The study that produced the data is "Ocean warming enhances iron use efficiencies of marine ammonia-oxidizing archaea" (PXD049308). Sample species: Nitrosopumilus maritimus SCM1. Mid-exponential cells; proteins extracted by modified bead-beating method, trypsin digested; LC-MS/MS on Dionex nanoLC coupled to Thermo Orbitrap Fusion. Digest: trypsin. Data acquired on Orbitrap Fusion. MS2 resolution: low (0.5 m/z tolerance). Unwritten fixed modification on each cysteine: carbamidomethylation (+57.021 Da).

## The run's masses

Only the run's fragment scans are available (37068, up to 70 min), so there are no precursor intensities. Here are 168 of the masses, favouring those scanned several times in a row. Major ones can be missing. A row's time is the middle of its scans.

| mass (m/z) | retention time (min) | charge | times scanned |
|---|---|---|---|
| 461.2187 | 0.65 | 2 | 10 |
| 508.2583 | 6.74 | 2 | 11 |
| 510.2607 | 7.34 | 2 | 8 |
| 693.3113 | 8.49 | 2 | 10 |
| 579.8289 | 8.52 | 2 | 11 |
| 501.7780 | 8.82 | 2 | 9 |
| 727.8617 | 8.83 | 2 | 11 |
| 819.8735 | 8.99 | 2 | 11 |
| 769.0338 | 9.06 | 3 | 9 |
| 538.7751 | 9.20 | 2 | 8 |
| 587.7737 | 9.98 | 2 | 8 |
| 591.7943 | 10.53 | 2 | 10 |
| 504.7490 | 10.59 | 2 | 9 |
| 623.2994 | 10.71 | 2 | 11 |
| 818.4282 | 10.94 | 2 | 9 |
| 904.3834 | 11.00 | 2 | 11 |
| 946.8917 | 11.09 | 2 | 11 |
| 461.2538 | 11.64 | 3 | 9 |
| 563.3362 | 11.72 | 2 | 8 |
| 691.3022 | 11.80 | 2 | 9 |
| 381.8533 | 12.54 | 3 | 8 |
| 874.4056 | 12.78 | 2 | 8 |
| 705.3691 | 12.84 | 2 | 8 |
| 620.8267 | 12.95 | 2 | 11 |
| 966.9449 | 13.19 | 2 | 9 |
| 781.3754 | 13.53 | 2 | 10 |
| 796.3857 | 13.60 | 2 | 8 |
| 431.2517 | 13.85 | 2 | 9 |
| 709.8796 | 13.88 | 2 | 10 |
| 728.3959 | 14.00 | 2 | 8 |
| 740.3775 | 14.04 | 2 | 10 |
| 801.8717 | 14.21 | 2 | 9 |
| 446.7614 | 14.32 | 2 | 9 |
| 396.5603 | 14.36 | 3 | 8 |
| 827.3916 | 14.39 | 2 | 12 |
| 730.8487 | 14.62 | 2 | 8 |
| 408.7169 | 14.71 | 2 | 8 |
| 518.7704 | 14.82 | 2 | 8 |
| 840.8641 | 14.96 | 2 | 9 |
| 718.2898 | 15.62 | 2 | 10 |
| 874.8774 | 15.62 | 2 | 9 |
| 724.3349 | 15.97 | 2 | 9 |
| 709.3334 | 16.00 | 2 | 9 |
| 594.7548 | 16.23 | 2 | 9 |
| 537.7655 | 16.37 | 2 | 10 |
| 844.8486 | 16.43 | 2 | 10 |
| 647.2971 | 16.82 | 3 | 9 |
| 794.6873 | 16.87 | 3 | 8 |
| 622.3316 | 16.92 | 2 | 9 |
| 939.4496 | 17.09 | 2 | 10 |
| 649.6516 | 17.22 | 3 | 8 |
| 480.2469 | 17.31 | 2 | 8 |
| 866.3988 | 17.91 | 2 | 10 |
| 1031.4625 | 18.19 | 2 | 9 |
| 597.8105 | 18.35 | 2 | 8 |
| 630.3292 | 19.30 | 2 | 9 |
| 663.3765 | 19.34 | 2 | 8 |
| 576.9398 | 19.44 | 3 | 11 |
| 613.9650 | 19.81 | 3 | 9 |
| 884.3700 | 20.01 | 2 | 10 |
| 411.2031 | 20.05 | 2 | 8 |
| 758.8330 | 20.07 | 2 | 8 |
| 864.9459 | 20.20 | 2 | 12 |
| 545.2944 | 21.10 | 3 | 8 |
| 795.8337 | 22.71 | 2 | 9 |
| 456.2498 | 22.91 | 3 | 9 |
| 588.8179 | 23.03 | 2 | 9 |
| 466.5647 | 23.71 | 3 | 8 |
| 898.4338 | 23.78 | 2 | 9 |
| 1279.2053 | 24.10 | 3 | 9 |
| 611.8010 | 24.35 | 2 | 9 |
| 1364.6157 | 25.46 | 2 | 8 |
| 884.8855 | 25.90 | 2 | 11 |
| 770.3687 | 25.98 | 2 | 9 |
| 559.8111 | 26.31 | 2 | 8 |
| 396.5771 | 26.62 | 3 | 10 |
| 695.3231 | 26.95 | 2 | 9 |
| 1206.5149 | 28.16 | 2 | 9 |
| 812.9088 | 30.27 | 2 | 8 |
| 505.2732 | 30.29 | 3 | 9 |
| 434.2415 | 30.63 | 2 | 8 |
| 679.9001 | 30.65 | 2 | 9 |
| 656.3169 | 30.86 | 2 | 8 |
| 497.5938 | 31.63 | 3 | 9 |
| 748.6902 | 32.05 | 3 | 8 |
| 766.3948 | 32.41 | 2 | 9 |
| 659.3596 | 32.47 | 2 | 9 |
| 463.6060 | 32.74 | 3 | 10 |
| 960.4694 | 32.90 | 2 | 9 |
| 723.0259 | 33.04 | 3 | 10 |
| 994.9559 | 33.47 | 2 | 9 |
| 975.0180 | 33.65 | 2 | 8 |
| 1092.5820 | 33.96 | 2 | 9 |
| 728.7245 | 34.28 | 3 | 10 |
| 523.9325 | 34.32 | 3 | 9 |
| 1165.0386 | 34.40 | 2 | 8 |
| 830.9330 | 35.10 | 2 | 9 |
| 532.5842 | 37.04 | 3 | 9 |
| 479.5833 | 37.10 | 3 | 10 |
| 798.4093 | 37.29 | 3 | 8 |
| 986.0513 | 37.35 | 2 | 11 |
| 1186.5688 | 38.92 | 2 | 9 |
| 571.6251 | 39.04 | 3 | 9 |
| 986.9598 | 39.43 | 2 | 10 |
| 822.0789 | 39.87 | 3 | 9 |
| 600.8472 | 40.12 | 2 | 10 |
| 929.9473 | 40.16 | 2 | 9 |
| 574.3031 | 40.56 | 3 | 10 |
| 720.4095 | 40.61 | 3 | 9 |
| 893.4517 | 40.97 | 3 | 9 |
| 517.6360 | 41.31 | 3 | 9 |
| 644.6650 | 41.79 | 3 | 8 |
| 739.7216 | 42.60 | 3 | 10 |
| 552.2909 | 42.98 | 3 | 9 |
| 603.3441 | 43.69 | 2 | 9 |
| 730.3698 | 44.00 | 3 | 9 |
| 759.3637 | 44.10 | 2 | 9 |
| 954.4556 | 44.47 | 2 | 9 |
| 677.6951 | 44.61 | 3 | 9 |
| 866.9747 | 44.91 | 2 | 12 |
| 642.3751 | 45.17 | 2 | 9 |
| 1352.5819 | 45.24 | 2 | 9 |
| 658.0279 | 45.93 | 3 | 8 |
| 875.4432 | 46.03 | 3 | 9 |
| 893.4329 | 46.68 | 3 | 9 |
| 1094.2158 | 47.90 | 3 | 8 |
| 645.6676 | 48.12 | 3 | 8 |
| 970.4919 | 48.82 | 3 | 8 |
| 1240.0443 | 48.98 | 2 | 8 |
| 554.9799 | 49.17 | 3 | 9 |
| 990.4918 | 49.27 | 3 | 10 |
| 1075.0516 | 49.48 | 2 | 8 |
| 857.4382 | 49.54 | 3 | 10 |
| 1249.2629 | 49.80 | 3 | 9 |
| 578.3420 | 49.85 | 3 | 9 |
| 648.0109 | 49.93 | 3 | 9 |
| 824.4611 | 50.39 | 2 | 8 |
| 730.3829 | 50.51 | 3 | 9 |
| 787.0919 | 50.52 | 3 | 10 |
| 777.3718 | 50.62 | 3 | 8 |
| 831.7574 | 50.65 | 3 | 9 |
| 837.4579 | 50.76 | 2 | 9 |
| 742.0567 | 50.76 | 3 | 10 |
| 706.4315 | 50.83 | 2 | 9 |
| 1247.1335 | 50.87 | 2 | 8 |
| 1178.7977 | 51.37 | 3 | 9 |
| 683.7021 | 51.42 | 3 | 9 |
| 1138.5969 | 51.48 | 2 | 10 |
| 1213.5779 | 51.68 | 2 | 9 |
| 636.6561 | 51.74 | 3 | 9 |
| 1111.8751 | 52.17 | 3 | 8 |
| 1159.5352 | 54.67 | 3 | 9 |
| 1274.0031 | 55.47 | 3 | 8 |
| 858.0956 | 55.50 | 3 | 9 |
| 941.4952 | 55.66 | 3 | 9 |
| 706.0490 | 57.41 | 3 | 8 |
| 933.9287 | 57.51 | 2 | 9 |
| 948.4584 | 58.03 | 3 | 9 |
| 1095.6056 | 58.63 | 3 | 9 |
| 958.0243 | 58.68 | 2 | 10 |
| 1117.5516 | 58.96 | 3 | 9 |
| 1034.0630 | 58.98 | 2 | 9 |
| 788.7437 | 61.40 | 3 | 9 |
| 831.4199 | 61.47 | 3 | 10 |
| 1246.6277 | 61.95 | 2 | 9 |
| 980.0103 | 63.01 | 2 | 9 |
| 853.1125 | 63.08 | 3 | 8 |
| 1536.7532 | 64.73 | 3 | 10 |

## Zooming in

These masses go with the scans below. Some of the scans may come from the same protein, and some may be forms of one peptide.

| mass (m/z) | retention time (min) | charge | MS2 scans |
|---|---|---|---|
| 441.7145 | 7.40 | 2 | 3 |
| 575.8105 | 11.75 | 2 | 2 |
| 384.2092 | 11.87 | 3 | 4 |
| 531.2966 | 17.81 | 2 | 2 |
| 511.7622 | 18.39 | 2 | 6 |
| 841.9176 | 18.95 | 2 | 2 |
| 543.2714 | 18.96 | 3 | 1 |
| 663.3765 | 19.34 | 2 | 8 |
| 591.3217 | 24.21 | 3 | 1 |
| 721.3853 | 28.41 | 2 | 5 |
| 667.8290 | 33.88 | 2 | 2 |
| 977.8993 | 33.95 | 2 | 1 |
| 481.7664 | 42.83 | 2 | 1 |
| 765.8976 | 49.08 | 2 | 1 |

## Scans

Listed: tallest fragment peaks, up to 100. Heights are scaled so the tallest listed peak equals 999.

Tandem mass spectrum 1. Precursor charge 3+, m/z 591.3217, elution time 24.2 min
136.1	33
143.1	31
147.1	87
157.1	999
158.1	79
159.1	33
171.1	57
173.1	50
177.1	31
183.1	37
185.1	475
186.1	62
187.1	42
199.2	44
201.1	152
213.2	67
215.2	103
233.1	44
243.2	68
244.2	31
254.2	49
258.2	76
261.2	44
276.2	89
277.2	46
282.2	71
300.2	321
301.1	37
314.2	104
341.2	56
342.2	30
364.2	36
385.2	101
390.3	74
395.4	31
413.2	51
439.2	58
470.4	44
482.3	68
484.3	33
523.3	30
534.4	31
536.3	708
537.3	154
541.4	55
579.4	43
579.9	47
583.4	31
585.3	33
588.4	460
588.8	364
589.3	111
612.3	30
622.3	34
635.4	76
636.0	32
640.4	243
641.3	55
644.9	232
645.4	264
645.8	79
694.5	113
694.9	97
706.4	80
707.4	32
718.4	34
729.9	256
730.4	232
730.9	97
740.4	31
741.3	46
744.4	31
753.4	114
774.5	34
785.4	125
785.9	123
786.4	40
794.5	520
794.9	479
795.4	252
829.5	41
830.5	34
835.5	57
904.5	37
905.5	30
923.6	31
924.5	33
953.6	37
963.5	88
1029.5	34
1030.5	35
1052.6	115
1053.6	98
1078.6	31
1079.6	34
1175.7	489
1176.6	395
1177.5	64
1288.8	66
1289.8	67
Annotation:
ion	m/z
y1	147.1
y2	276.2
y3	439.2
y4	536.3
y5	635.4
y6	706.4
y7	835.5
y8	963.5
y8^2+	482.3
y9	1078.6
y10	1175.7
y10^2+	588.4
y11	1288.8
y11^2+	644.9
y13^2+	729.9
y14^2+	794.5
b2	185.1
b3	314.2
b4	385.2
b5	484.3
b7	694.5
y2-H2O	258.2
y14-H2O^2+	785.4
a2	157.1
imm Y	136.1
y4 13C	537.3
y6 13C	707.4
y10 13C	1176.6
y11 13C	1289.8
Shortlist:
#1 ALEAVLPDKEAVPYEK - high
Protein: type I site-specific deoxyribonuclease (Nmar_0608, A9A375)

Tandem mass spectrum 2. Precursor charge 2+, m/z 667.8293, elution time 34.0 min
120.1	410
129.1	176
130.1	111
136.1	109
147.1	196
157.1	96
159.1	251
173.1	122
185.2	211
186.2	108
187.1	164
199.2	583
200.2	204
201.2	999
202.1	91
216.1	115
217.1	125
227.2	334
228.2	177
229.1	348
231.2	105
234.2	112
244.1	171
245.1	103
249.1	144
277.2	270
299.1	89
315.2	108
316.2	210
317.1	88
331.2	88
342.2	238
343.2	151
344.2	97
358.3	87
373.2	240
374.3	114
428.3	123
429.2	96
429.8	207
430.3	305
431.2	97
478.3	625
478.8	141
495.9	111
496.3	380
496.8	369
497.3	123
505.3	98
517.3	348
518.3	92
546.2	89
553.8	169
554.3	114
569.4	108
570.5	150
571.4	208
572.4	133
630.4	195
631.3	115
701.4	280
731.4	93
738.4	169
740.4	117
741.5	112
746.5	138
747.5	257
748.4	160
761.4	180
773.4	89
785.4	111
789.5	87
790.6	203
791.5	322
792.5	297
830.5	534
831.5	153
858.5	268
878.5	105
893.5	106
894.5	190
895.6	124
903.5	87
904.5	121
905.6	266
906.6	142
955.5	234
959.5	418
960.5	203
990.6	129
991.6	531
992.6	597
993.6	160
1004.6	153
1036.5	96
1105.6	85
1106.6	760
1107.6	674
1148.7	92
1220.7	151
Annotation:
ion	m/z
y1	147.1
y3	373.2
y4	430.3
y5	517.3
y6	630.4
y7	701.4
y8	830.5
y9	959.5
y10	1106.6
y10^2+	553.8
b2	229.1
b4	505.3
y1-H2O	129.1
b3-H2O	358.3
a2	201.2
imm F	120.1
y4 13C	431.2
y5 13C	518.3
y8 13C	831.5
y9 13C	960.5
y10 13C	1107.6
Shortlist:
#1 DIFEEALSGPEK - high
Protein: type I site-specific deoxyribonuclease (Nmar_0608, A9A375)

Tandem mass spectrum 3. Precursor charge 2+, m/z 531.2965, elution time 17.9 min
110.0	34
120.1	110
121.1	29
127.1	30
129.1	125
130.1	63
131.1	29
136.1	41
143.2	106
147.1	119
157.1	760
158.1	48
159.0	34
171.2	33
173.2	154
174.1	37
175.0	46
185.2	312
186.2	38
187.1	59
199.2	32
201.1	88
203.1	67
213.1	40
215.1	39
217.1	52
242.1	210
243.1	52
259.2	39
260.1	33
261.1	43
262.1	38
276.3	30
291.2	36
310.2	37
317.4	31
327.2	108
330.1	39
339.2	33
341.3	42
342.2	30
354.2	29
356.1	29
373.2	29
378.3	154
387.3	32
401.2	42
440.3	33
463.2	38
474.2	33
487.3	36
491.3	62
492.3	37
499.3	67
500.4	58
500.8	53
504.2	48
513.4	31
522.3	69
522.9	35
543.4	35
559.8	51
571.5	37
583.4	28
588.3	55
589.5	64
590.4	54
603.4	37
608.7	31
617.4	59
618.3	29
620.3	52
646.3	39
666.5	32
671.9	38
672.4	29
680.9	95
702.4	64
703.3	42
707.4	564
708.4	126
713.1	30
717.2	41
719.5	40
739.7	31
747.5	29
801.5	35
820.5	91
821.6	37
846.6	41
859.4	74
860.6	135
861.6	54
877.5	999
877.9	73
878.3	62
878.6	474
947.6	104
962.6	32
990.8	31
Annotation:
ion	m/z
y1	147.1
y3	291.2
y4	378.3
y5	491.3
y6	620.3
y7	707.4
y8	820.5
y9	877.5
b2	185.2
b3	242.1
y1-H2O	129.1
y2-NH3	217.1
y5-NH3	474.2
y9-NH3	860.6
b7-H2O	666.5
a2	157.1
a4	327.2
y7 13C	708.4
y8 13C	821.6
y9-NH3 13C	861.6
Shortlist:
#1 AIGISEISGSK - high
Protein: type I site-specific deoxyribonuclease (Nmar_0608, A9A375)

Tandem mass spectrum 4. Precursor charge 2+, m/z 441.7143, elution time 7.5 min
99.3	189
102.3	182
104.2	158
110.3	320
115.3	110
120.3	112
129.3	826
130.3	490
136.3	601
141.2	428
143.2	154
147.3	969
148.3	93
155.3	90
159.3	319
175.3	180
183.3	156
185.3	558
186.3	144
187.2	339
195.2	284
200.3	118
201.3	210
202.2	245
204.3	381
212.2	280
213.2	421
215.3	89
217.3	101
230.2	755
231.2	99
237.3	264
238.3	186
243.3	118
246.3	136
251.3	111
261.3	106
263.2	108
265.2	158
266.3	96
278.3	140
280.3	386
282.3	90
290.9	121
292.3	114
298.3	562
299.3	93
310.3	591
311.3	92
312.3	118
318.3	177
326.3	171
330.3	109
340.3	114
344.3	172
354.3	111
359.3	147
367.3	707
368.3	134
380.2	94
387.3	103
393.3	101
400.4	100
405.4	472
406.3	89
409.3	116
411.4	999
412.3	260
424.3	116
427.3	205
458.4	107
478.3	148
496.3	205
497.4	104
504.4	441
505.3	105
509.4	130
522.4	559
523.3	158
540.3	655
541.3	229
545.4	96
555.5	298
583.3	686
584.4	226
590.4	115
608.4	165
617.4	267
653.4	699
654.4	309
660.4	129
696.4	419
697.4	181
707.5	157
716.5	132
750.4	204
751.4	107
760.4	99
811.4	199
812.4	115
Annotation:
ion	m/z
y1	147.3
y2	204.3
y3	367.3
y4	496.3
y5	583.3
y6	696.4
y7	811.4
b2	187.2
b4	387.3
y4-H2O	478.3
b3-H2O	282.3
a2	159.3
imm Y	136.3
y3 13C	368.3
y5 13C	584.4
y6 13C	697.4
y7 13C	812.4
Shortlist:
#1 ADLSEYGK - high
Protein: type I site-specific deoxyribonuclease (Nmar_0608, A9A375)

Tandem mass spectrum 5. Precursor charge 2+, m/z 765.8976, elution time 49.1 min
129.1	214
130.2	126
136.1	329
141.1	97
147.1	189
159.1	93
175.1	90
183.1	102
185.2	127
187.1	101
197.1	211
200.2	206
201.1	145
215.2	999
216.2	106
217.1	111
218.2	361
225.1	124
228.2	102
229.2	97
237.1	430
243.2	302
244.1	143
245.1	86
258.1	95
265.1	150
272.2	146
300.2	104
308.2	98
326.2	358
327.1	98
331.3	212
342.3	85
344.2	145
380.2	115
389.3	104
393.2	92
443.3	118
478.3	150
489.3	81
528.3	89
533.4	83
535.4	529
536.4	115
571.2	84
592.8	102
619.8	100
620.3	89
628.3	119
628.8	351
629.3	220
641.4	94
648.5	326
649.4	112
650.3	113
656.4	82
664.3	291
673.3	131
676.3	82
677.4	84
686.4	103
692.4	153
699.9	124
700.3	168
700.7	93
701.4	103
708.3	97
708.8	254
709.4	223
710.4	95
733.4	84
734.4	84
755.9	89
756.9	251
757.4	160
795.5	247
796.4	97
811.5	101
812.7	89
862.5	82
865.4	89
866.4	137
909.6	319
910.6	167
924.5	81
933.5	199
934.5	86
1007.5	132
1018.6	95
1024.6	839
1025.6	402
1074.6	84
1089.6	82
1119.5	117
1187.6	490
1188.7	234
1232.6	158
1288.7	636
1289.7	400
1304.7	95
Annotation:
ion	m/z
y1	147.1
y2	218.2
y3	331.3
y4	478.3
y5	535.4
y6	648.5
y7	795.5
y8	909.6
y9	1024.6
y10	1187.6
y11	1288.7
b2	243.2
b3	344.2
y2-H2O	200.2
y9-NH3	1007.5
b2-H2O	225.1
b3-H2O	326.2
b4-H2O	489.3
b7-H2O	865.4
a2	215.2
parent-H2O^2+	756.9
imm Y	136.1
y5 13C	536.4
y6 13C	649.4
y7 13C	796.4
y8 13C	910.6
y9 13C	1025.6
y10 13C	1188.7
y11 13C	1289.7
Shortlist:
#1 EITYDNFLGFIAK - high
Protein: type I site-specific deoxyribonuclease (Nmar_0608, A9A375)

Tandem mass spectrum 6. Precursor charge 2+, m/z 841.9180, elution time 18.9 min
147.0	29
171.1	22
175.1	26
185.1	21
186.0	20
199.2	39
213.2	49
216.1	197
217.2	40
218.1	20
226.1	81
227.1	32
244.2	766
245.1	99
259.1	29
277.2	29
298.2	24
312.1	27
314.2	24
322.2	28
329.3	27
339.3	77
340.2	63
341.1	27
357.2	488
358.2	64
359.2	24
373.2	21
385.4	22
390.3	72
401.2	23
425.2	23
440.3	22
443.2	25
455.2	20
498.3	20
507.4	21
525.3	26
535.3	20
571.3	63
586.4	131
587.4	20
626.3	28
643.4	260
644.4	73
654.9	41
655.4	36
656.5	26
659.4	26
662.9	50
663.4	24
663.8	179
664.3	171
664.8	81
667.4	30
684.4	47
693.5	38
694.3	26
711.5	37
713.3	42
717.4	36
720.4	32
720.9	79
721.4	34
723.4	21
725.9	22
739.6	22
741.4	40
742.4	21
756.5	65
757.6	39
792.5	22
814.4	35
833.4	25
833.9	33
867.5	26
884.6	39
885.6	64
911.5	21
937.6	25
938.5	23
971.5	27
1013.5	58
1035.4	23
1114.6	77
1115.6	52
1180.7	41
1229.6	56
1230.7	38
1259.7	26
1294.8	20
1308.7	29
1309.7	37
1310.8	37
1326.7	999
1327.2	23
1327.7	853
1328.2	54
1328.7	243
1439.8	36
Annotation:
ion	m/z
y3	390.3
y5	586.4
y6	643.4
y7	756.5
y8	884.6
y9	1013.5
y10	1114.6
y11	1229.6
y12	1326.7
y12^2+	663.8
y13	1439.8
b2	244.2
b3	357.2
y3-NH3	373.2
y6-NH3	626.3
y8-NH3	867.5
y12-H2O	1308.7
y12-NH3	1309.7
b2-H2O	226.1
b3-H2O	339.3
a2	216.1
a3	329.3
b3 13C	358.2
y5 13C	587.4
y6 13C	644.4
y7 13C	757.6
y10 13C	1115.6
y11 13C	1230.7
y12-NH3 13C	1310.8
Shortlist:
#1 NEIPDTEQLGPVNEK - high
Protein: Fe(2+)-trafficking protein (Nmar_1422, A9A3Q6)

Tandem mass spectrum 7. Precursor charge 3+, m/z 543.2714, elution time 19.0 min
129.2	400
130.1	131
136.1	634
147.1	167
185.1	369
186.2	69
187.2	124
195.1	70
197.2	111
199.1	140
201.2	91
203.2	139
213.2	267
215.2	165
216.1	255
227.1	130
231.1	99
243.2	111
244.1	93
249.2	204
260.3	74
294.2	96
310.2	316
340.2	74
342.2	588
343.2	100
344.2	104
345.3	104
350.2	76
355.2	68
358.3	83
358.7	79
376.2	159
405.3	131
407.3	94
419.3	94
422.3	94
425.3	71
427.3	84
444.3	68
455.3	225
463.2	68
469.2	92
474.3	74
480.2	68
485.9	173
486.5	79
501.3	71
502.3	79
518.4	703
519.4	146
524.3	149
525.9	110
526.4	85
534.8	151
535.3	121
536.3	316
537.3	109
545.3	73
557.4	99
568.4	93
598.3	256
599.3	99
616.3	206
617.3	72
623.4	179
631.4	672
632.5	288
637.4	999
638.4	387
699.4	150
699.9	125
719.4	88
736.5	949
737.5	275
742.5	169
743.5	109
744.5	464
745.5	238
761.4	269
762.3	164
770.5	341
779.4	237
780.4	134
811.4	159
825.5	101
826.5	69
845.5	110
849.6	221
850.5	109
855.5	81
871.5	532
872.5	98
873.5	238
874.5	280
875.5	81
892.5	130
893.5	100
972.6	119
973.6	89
Annotation:
ion	m/z
y1	147.1
y2	294.2
y3	422.3
y4	536.3
y5	637.4
y6	736.5
y7	849.6
y7^2+	425.3
b3^2+	187.2
b5	616.3
b6	779.4
b7	892.5
y1-H2O	129.2
y3-NH3	405.3
y4-H2O	518.4
b2-H2O	227.1
b3-H2O	355.2
b4-H2O	469.2
b5-H2O	598.3
imm Y	136.1
y4-H2O 13C	519.4
y4 13C	537.3
b5-H2O 13C	599.3
b5 13C	617.3
y5 13C	638.4
y6 13C	737.5
b6 13C	780.4
y7 13C	850.5
Shortlist:
#1 EDKNEYLVTNQFK - high
Protein: type I site-specific deoxyribonuclease (Nmar_0608, A9A375)

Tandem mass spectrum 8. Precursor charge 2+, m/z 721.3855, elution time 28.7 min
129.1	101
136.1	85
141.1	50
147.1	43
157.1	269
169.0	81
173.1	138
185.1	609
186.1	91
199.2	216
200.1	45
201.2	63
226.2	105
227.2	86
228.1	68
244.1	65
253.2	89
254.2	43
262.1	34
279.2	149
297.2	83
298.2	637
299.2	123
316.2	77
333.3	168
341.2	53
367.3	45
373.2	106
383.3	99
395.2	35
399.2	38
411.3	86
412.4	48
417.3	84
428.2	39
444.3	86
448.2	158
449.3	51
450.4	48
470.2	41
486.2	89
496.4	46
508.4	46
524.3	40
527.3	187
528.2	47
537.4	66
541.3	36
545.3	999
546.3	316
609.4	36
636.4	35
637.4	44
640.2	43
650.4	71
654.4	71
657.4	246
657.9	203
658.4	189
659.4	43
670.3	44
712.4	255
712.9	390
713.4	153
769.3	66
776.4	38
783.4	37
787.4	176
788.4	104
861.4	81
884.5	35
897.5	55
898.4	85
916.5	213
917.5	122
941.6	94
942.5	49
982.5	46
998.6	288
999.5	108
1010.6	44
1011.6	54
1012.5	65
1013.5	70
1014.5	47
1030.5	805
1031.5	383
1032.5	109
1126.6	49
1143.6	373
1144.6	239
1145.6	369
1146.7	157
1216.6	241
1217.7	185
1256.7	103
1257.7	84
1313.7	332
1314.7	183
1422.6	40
Annotation:
ion	m/z
y5	537.4
y6	650.4
y8	884.5
y9	941.6
y10	998.6
y11	1145.6
y12	1216.6
y13	1313.7
y13^2+	657.4
b2	226.2
b3	297.2
b4	444.3
y1-H2O	157.1
b3-H2O	279.2
b6-NH3	541.3
parent-H2O^2+	712.4
imm Y	136.1
y9 13C	942.5
y10 13C	999.5
y11 13C	1146.7
y12 13C	1217.7
y13 13C	1314.7
Shortlist:
#1 KPAFGGYAISFAGR - high
Protein: DNA topoisomerase I-fused to SWI domain (Nmar_1611, A9A629)

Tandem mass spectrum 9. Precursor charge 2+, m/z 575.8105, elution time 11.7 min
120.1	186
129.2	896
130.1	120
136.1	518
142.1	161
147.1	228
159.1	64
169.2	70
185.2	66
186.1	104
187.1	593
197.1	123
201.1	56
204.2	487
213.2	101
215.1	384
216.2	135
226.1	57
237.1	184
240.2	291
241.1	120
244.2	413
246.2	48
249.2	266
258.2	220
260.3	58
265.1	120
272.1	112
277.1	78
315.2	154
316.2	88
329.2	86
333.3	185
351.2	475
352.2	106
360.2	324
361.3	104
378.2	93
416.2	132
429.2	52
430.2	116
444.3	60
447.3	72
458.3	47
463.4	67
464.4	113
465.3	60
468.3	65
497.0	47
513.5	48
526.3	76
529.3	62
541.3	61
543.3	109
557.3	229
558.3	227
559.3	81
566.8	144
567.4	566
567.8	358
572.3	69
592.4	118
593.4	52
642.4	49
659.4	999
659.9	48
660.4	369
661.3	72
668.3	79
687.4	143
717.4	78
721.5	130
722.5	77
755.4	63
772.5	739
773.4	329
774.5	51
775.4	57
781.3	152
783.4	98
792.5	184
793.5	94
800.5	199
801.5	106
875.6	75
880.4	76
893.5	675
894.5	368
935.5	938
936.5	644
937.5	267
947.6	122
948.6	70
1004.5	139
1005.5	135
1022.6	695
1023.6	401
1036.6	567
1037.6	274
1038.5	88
Annotation:
ion	m/z
y1	147.1
y2	204.2
y3	351.2
y4	464.4
y5	592.4
y6	721.5
y7	792.5
y8	893.5
y9	1022.6
b2	258.2
b4	430.2
b6	687.4
b7	800.5
b8	947.6
b9	1004.5
y1-H2O	129.2
y2-H2O	186.1
y3-H2O	333.3
y7-NH3	775.4
y8-H2O	875.6
b2-H2O	240.2
b5-H2O	541.3
b7-NH3	783.4
parent-H2O^2+	566.8
imm F	120.1
y3 13C	352.2
y5 13C	593.4
y6 13C	722.5
y7 13C	793.5
b7 13C	801.5
y8 13C	894.5
b8 13C	948.6
y9 13C	1023.6
Shortlist:
#1 KETAEQIFGK - high
Protein: DNA topoisomerase I-fused to SWI domain (Nmar_1611, A9A629)

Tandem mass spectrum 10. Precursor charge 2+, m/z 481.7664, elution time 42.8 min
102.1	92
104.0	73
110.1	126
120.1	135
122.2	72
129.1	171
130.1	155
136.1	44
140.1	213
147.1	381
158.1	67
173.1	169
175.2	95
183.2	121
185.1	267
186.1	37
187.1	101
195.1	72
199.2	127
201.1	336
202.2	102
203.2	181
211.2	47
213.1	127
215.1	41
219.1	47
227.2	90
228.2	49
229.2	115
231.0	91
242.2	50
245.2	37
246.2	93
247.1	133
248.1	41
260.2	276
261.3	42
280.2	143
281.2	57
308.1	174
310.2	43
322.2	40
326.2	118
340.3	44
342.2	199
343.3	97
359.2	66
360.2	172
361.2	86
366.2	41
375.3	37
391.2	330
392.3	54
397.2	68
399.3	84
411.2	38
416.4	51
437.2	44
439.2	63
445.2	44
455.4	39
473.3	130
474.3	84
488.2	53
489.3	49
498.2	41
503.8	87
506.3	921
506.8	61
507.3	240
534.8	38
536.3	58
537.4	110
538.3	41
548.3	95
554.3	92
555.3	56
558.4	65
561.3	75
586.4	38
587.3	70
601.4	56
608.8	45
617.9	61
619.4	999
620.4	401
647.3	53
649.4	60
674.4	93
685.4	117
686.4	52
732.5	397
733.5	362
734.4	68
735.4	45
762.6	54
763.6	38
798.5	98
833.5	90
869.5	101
Annotation:
ion	m/z
y1	147.1
y2	260.2
y3	391.2
y4	506.3
y5	619.4
y6	732.5
y7	833.5
b2	231.0
y1-H2O	129.1
y2-H2O	242.2
y4-H2O	488.2
y5-H2O	601.4
b2-H2O	213.1
b3-H2O	326.2
b4-H2O	439.2
b5-H2O	554.3
b6-H2O	685.4
b7-H2O	798.5
a1	102.1
a2	203.2
imm M	104.0
y3 13C	392.3
y5 13C	620.4
b6-H2O 13C	686.4
Shortlist:
#1 ETLLDMLK - high
Protein: type I site-specific deoxyribonuclease (Nmar_0608, A9A375)

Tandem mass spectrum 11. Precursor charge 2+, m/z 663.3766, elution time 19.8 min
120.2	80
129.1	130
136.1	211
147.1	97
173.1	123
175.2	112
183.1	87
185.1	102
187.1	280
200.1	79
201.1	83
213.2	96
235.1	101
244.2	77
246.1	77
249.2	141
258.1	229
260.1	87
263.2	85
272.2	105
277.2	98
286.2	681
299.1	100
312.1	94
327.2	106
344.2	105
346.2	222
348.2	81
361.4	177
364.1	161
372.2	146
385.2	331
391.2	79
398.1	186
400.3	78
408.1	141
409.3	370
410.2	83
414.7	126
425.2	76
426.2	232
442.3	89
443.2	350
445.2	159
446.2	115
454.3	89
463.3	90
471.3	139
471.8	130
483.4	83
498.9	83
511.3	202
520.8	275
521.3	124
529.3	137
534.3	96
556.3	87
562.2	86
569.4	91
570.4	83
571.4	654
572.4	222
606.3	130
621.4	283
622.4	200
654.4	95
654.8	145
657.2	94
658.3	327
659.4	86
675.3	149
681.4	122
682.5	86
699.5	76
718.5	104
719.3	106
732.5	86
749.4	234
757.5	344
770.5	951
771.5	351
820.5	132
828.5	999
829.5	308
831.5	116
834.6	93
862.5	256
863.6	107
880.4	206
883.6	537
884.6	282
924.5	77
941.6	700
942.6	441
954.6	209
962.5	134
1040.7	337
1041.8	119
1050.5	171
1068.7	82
Annotation:
ion	m/z
y1	147.1
y2	260.1
y3	361.4
y5	571.4
y6	699.5
y7	770.5
y8	883.6
y8^2+	442.3
y9	954.6
y10	1068.7
b2	129.1
b3	258.1
b4	372.2
b5	443.2
b6	556.3
b5-H2O	425.2
b5-NH3	426.2
a4 or y3-NH3	344.2
parent-H2O^2+	654.4
y5 13C	572.4
y7 13C	771.5
y8 13C	884.6
Shortlist:
#1 AGENAIAQPITIK - high
Protein: type I site-specific deoxyribonuclease (Nmar_0608, A9A375)

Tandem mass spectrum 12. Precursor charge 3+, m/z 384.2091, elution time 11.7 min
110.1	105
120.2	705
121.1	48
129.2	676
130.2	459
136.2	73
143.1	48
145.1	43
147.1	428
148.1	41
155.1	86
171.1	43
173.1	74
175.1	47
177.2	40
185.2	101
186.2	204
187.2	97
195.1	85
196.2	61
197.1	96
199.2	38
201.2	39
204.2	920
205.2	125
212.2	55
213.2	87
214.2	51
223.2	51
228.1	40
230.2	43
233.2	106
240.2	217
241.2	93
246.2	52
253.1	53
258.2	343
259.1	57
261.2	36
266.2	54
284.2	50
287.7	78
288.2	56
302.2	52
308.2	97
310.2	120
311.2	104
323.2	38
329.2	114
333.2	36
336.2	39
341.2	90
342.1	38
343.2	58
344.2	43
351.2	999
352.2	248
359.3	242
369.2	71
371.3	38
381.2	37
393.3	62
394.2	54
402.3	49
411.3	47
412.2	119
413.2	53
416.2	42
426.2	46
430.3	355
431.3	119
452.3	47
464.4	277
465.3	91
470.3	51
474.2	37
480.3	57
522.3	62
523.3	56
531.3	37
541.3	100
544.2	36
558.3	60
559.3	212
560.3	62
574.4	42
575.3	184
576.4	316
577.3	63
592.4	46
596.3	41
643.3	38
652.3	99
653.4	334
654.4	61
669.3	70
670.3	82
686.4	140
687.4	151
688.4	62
Same neutral mass as scan 9, at another charge and at about the same time. Recurring here: scan 9's b2, b4, b6, y1, y2, y3, y4 and y5.
Annotation:
ion	m/z
y1	147.1
y2	204.2
y3	351.2
y4	464.4
y5	592.4
b2	258.2
b3	359.3
b4	430.3
b5	559.3
b6	687.4
y1-H2O	129.2
y2-H2O	186.2
y5-NH3	575.3
b2-H2O	240.2
b3-H2O	341.2
b5-H2O	541.3
a2	230.2
imm F	120.2
y3 13C	352.2
b4 13C	431.3
y4 13C	465.3
b5 13C	560.3
b6 13C	688.4
Shortlist:
#1 KETAEQIFGK - high
Protein: DNA topoisomerase I-fused to SWI domain (Nmar_1611, A9A629)

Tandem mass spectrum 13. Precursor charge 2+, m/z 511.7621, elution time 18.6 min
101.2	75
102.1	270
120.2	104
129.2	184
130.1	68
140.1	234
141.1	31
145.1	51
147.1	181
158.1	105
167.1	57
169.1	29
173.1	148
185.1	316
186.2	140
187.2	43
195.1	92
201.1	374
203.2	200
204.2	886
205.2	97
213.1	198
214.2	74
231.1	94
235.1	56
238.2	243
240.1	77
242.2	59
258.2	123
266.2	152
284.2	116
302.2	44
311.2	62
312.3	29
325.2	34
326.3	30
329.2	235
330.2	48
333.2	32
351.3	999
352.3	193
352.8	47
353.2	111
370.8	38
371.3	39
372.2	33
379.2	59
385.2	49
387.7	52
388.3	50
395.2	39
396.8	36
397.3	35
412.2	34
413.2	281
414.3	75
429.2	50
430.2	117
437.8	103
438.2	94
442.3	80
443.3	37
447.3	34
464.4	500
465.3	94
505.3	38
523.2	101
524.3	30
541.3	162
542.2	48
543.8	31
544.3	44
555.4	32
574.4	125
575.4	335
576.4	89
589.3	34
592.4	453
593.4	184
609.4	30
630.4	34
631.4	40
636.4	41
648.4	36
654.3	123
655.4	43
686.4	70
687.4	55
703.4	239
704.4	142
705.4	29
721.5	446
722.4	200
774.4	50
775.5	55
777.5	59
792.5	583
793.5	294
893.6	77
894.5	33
Compared with scan 12, this peptide measures about 128.10 Da lighter. Shared peaks include that scan's y1, y2, y3, y4 and y5. Moved by the same mass: scan 12's b3 to 231.1 (b2 here), b4 to 302.2 (b3 here).
Annotation:
ion	m/z
y1	147.1
y2	204.2
y3	351.3
y4	464.4
y5	592.4
y6	721.5
y7	792.5
y8	893.6
b2	231.1
b3	302.2
y1-H2O	129.2
y5-NH3	575.4
y6-H2O	703.4
y7-H2O	774.4
y7-NH3	775.5
b2-H2O	213.1
b3-H2O	284.2
b4-H2O	413.2
b5-H2O	541.3
b6-H2O	654.3
a1	102.1
a2	203.2
imm F	120.2
y3 13C	352.3
b4-H2O 13C	414.3
y4 13C	465.3
y5-NH3 13C	576.4
y5 13C	593.4
y6 13C	722.4
y7 13C	793.5
y8 13C	894.5
Shortlist:
#1 ETAEQIFGK - high
Protein: DNA topoisomerase I-fused to SWI domain (Nmar_1611, A9A629)

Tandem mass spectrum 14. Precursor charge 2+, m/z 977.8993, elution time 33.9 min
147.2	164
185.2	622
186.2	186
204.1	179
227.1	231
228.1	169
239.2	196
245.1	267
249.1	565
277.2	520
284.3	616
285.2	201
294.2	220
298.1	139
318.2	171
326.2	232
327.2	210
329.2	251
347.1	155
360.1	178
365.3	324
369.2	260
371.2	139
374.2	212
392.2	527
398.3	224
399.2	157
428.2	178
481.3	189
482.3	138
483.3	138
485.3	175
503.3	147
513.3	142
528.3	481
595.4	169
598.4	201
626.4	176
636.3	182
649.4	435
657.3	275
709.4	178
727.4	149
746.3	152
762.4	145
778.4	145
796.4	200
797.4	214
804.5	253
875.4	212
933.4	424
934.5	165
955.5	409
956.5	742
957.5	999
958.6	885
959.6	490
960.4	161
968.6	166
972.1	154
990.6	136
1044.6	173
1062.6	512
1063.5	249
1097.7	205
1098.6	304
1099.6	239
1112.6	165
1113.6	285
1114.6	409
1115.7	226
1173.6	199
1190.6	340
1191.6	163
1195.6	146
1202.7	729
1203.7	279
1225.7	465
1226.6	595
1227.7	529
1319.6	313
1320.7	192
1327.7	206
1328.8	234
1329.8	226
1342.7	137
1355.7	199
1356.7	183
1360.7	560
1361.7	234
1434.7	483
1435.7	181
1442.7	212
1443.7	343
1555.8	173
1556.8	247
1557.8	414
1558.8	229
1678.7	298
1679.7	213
Annotation:
ion	m/z
y1	147.2
y2	294.2
y3	365.3
y4	528.3
y5	657.3
y6	804.5
y7	933.4
y8	1062.6
y9	1190.6
y10	1319.6
y11	1434.7
y13	1678.7
b2	277.2
b3	392.2
b5	636.3
y9-NH3	1173.6
b3-H2O	374.2
b4-H2O	503.3
b7-H2O	875.4
a2	249.1
y7 13C	934.5
y8 13C	1063.5
y9 13C	1191.6
y10 13C	1320.7
y11 13C	1435.7
y13 13C	1679.7
Shortlist:
#1 FEDEDEQEEFEYAFK - high
Protein: type I site-specific deoxyribonuclease (Nmar_0608, A9A375)

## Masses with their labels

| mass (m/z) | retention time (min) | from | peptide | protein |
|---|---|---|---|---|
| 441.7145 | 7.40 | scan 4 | ADLSEYGK | type I site-specific deoxyribonuclease (A9A375) |
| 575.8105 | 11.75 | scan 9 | KETAEQIFGK | DNA topoisomerase I-fused to SWI domain (A9A629) |
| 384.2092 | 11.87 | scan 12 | KETAEQIFGK | DNA topoisomerase I-fused to SWI domain (A9A629) |
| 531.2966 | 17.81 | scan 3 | AIGISEISGSK | type I site-specific deoxyribonuclease (A9A375) |
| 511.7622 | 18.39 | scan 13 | ETAEQIFGK | DNA topoisomerase I-fused to SWI domain (A9A629) |
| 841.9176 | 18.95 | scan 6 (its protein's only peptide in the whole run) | NEIPDTEQLGPVNEK | Fe(2+)-trafficking protein (A9A3Q6) (rests on one peptide) |
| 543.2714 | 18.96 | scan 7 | EDKNEYLVTNQFK | type I site-specific deoxyribonuclease (A9A375) |
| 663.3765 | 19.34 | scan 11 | AGENAIAQPITIK | type I site-specific deoxyribonuclease (A9A375) |
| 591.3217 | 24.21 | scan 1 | ALEAVLPDKEAVPYEK | type I site-specific deoxyribonuclease (A9A375) |
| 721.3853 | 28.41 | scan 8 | KPAFGGYAISFAGR | DNA topoisomerase I-fused to SWI domain (A9A629) |
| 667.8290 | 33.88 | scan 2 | DIFEEALSGPEK | type I site-specific deoxyribonuclease (A9A375) |
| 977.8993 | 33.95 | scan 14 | FEDEDEQEEFEYAFK | type I site-specific deoxyribonuclease (A9A375) |
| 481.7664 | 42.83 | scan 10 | ETLLDMLK | type I site-specific deoxyribonuclease (A9A375) |
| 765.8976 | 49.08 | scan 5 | EITYDNFLGFIAK | type I site-specific deoxyribonuclease (A9A375) |

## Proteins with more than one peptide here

- Scans 1, 2, 3, 4, 5, 7, 10, 11 and 14: 9 peptides of type I site-specific deoxyribonuclease (Nmar_0608, A9A375). These scans cover residues 101-113, 139-151, 273-280, 743-757, 762-777, 798-805, 817-840 and 901-912 of its 1006 residues.
- Scans 8, 9, 12 and 13: 3 peptides of DNA topoisomerase I-fused to SWI domain (Nmar_1611, A9A629). These scans cover residues 37-60 of its 84 residues.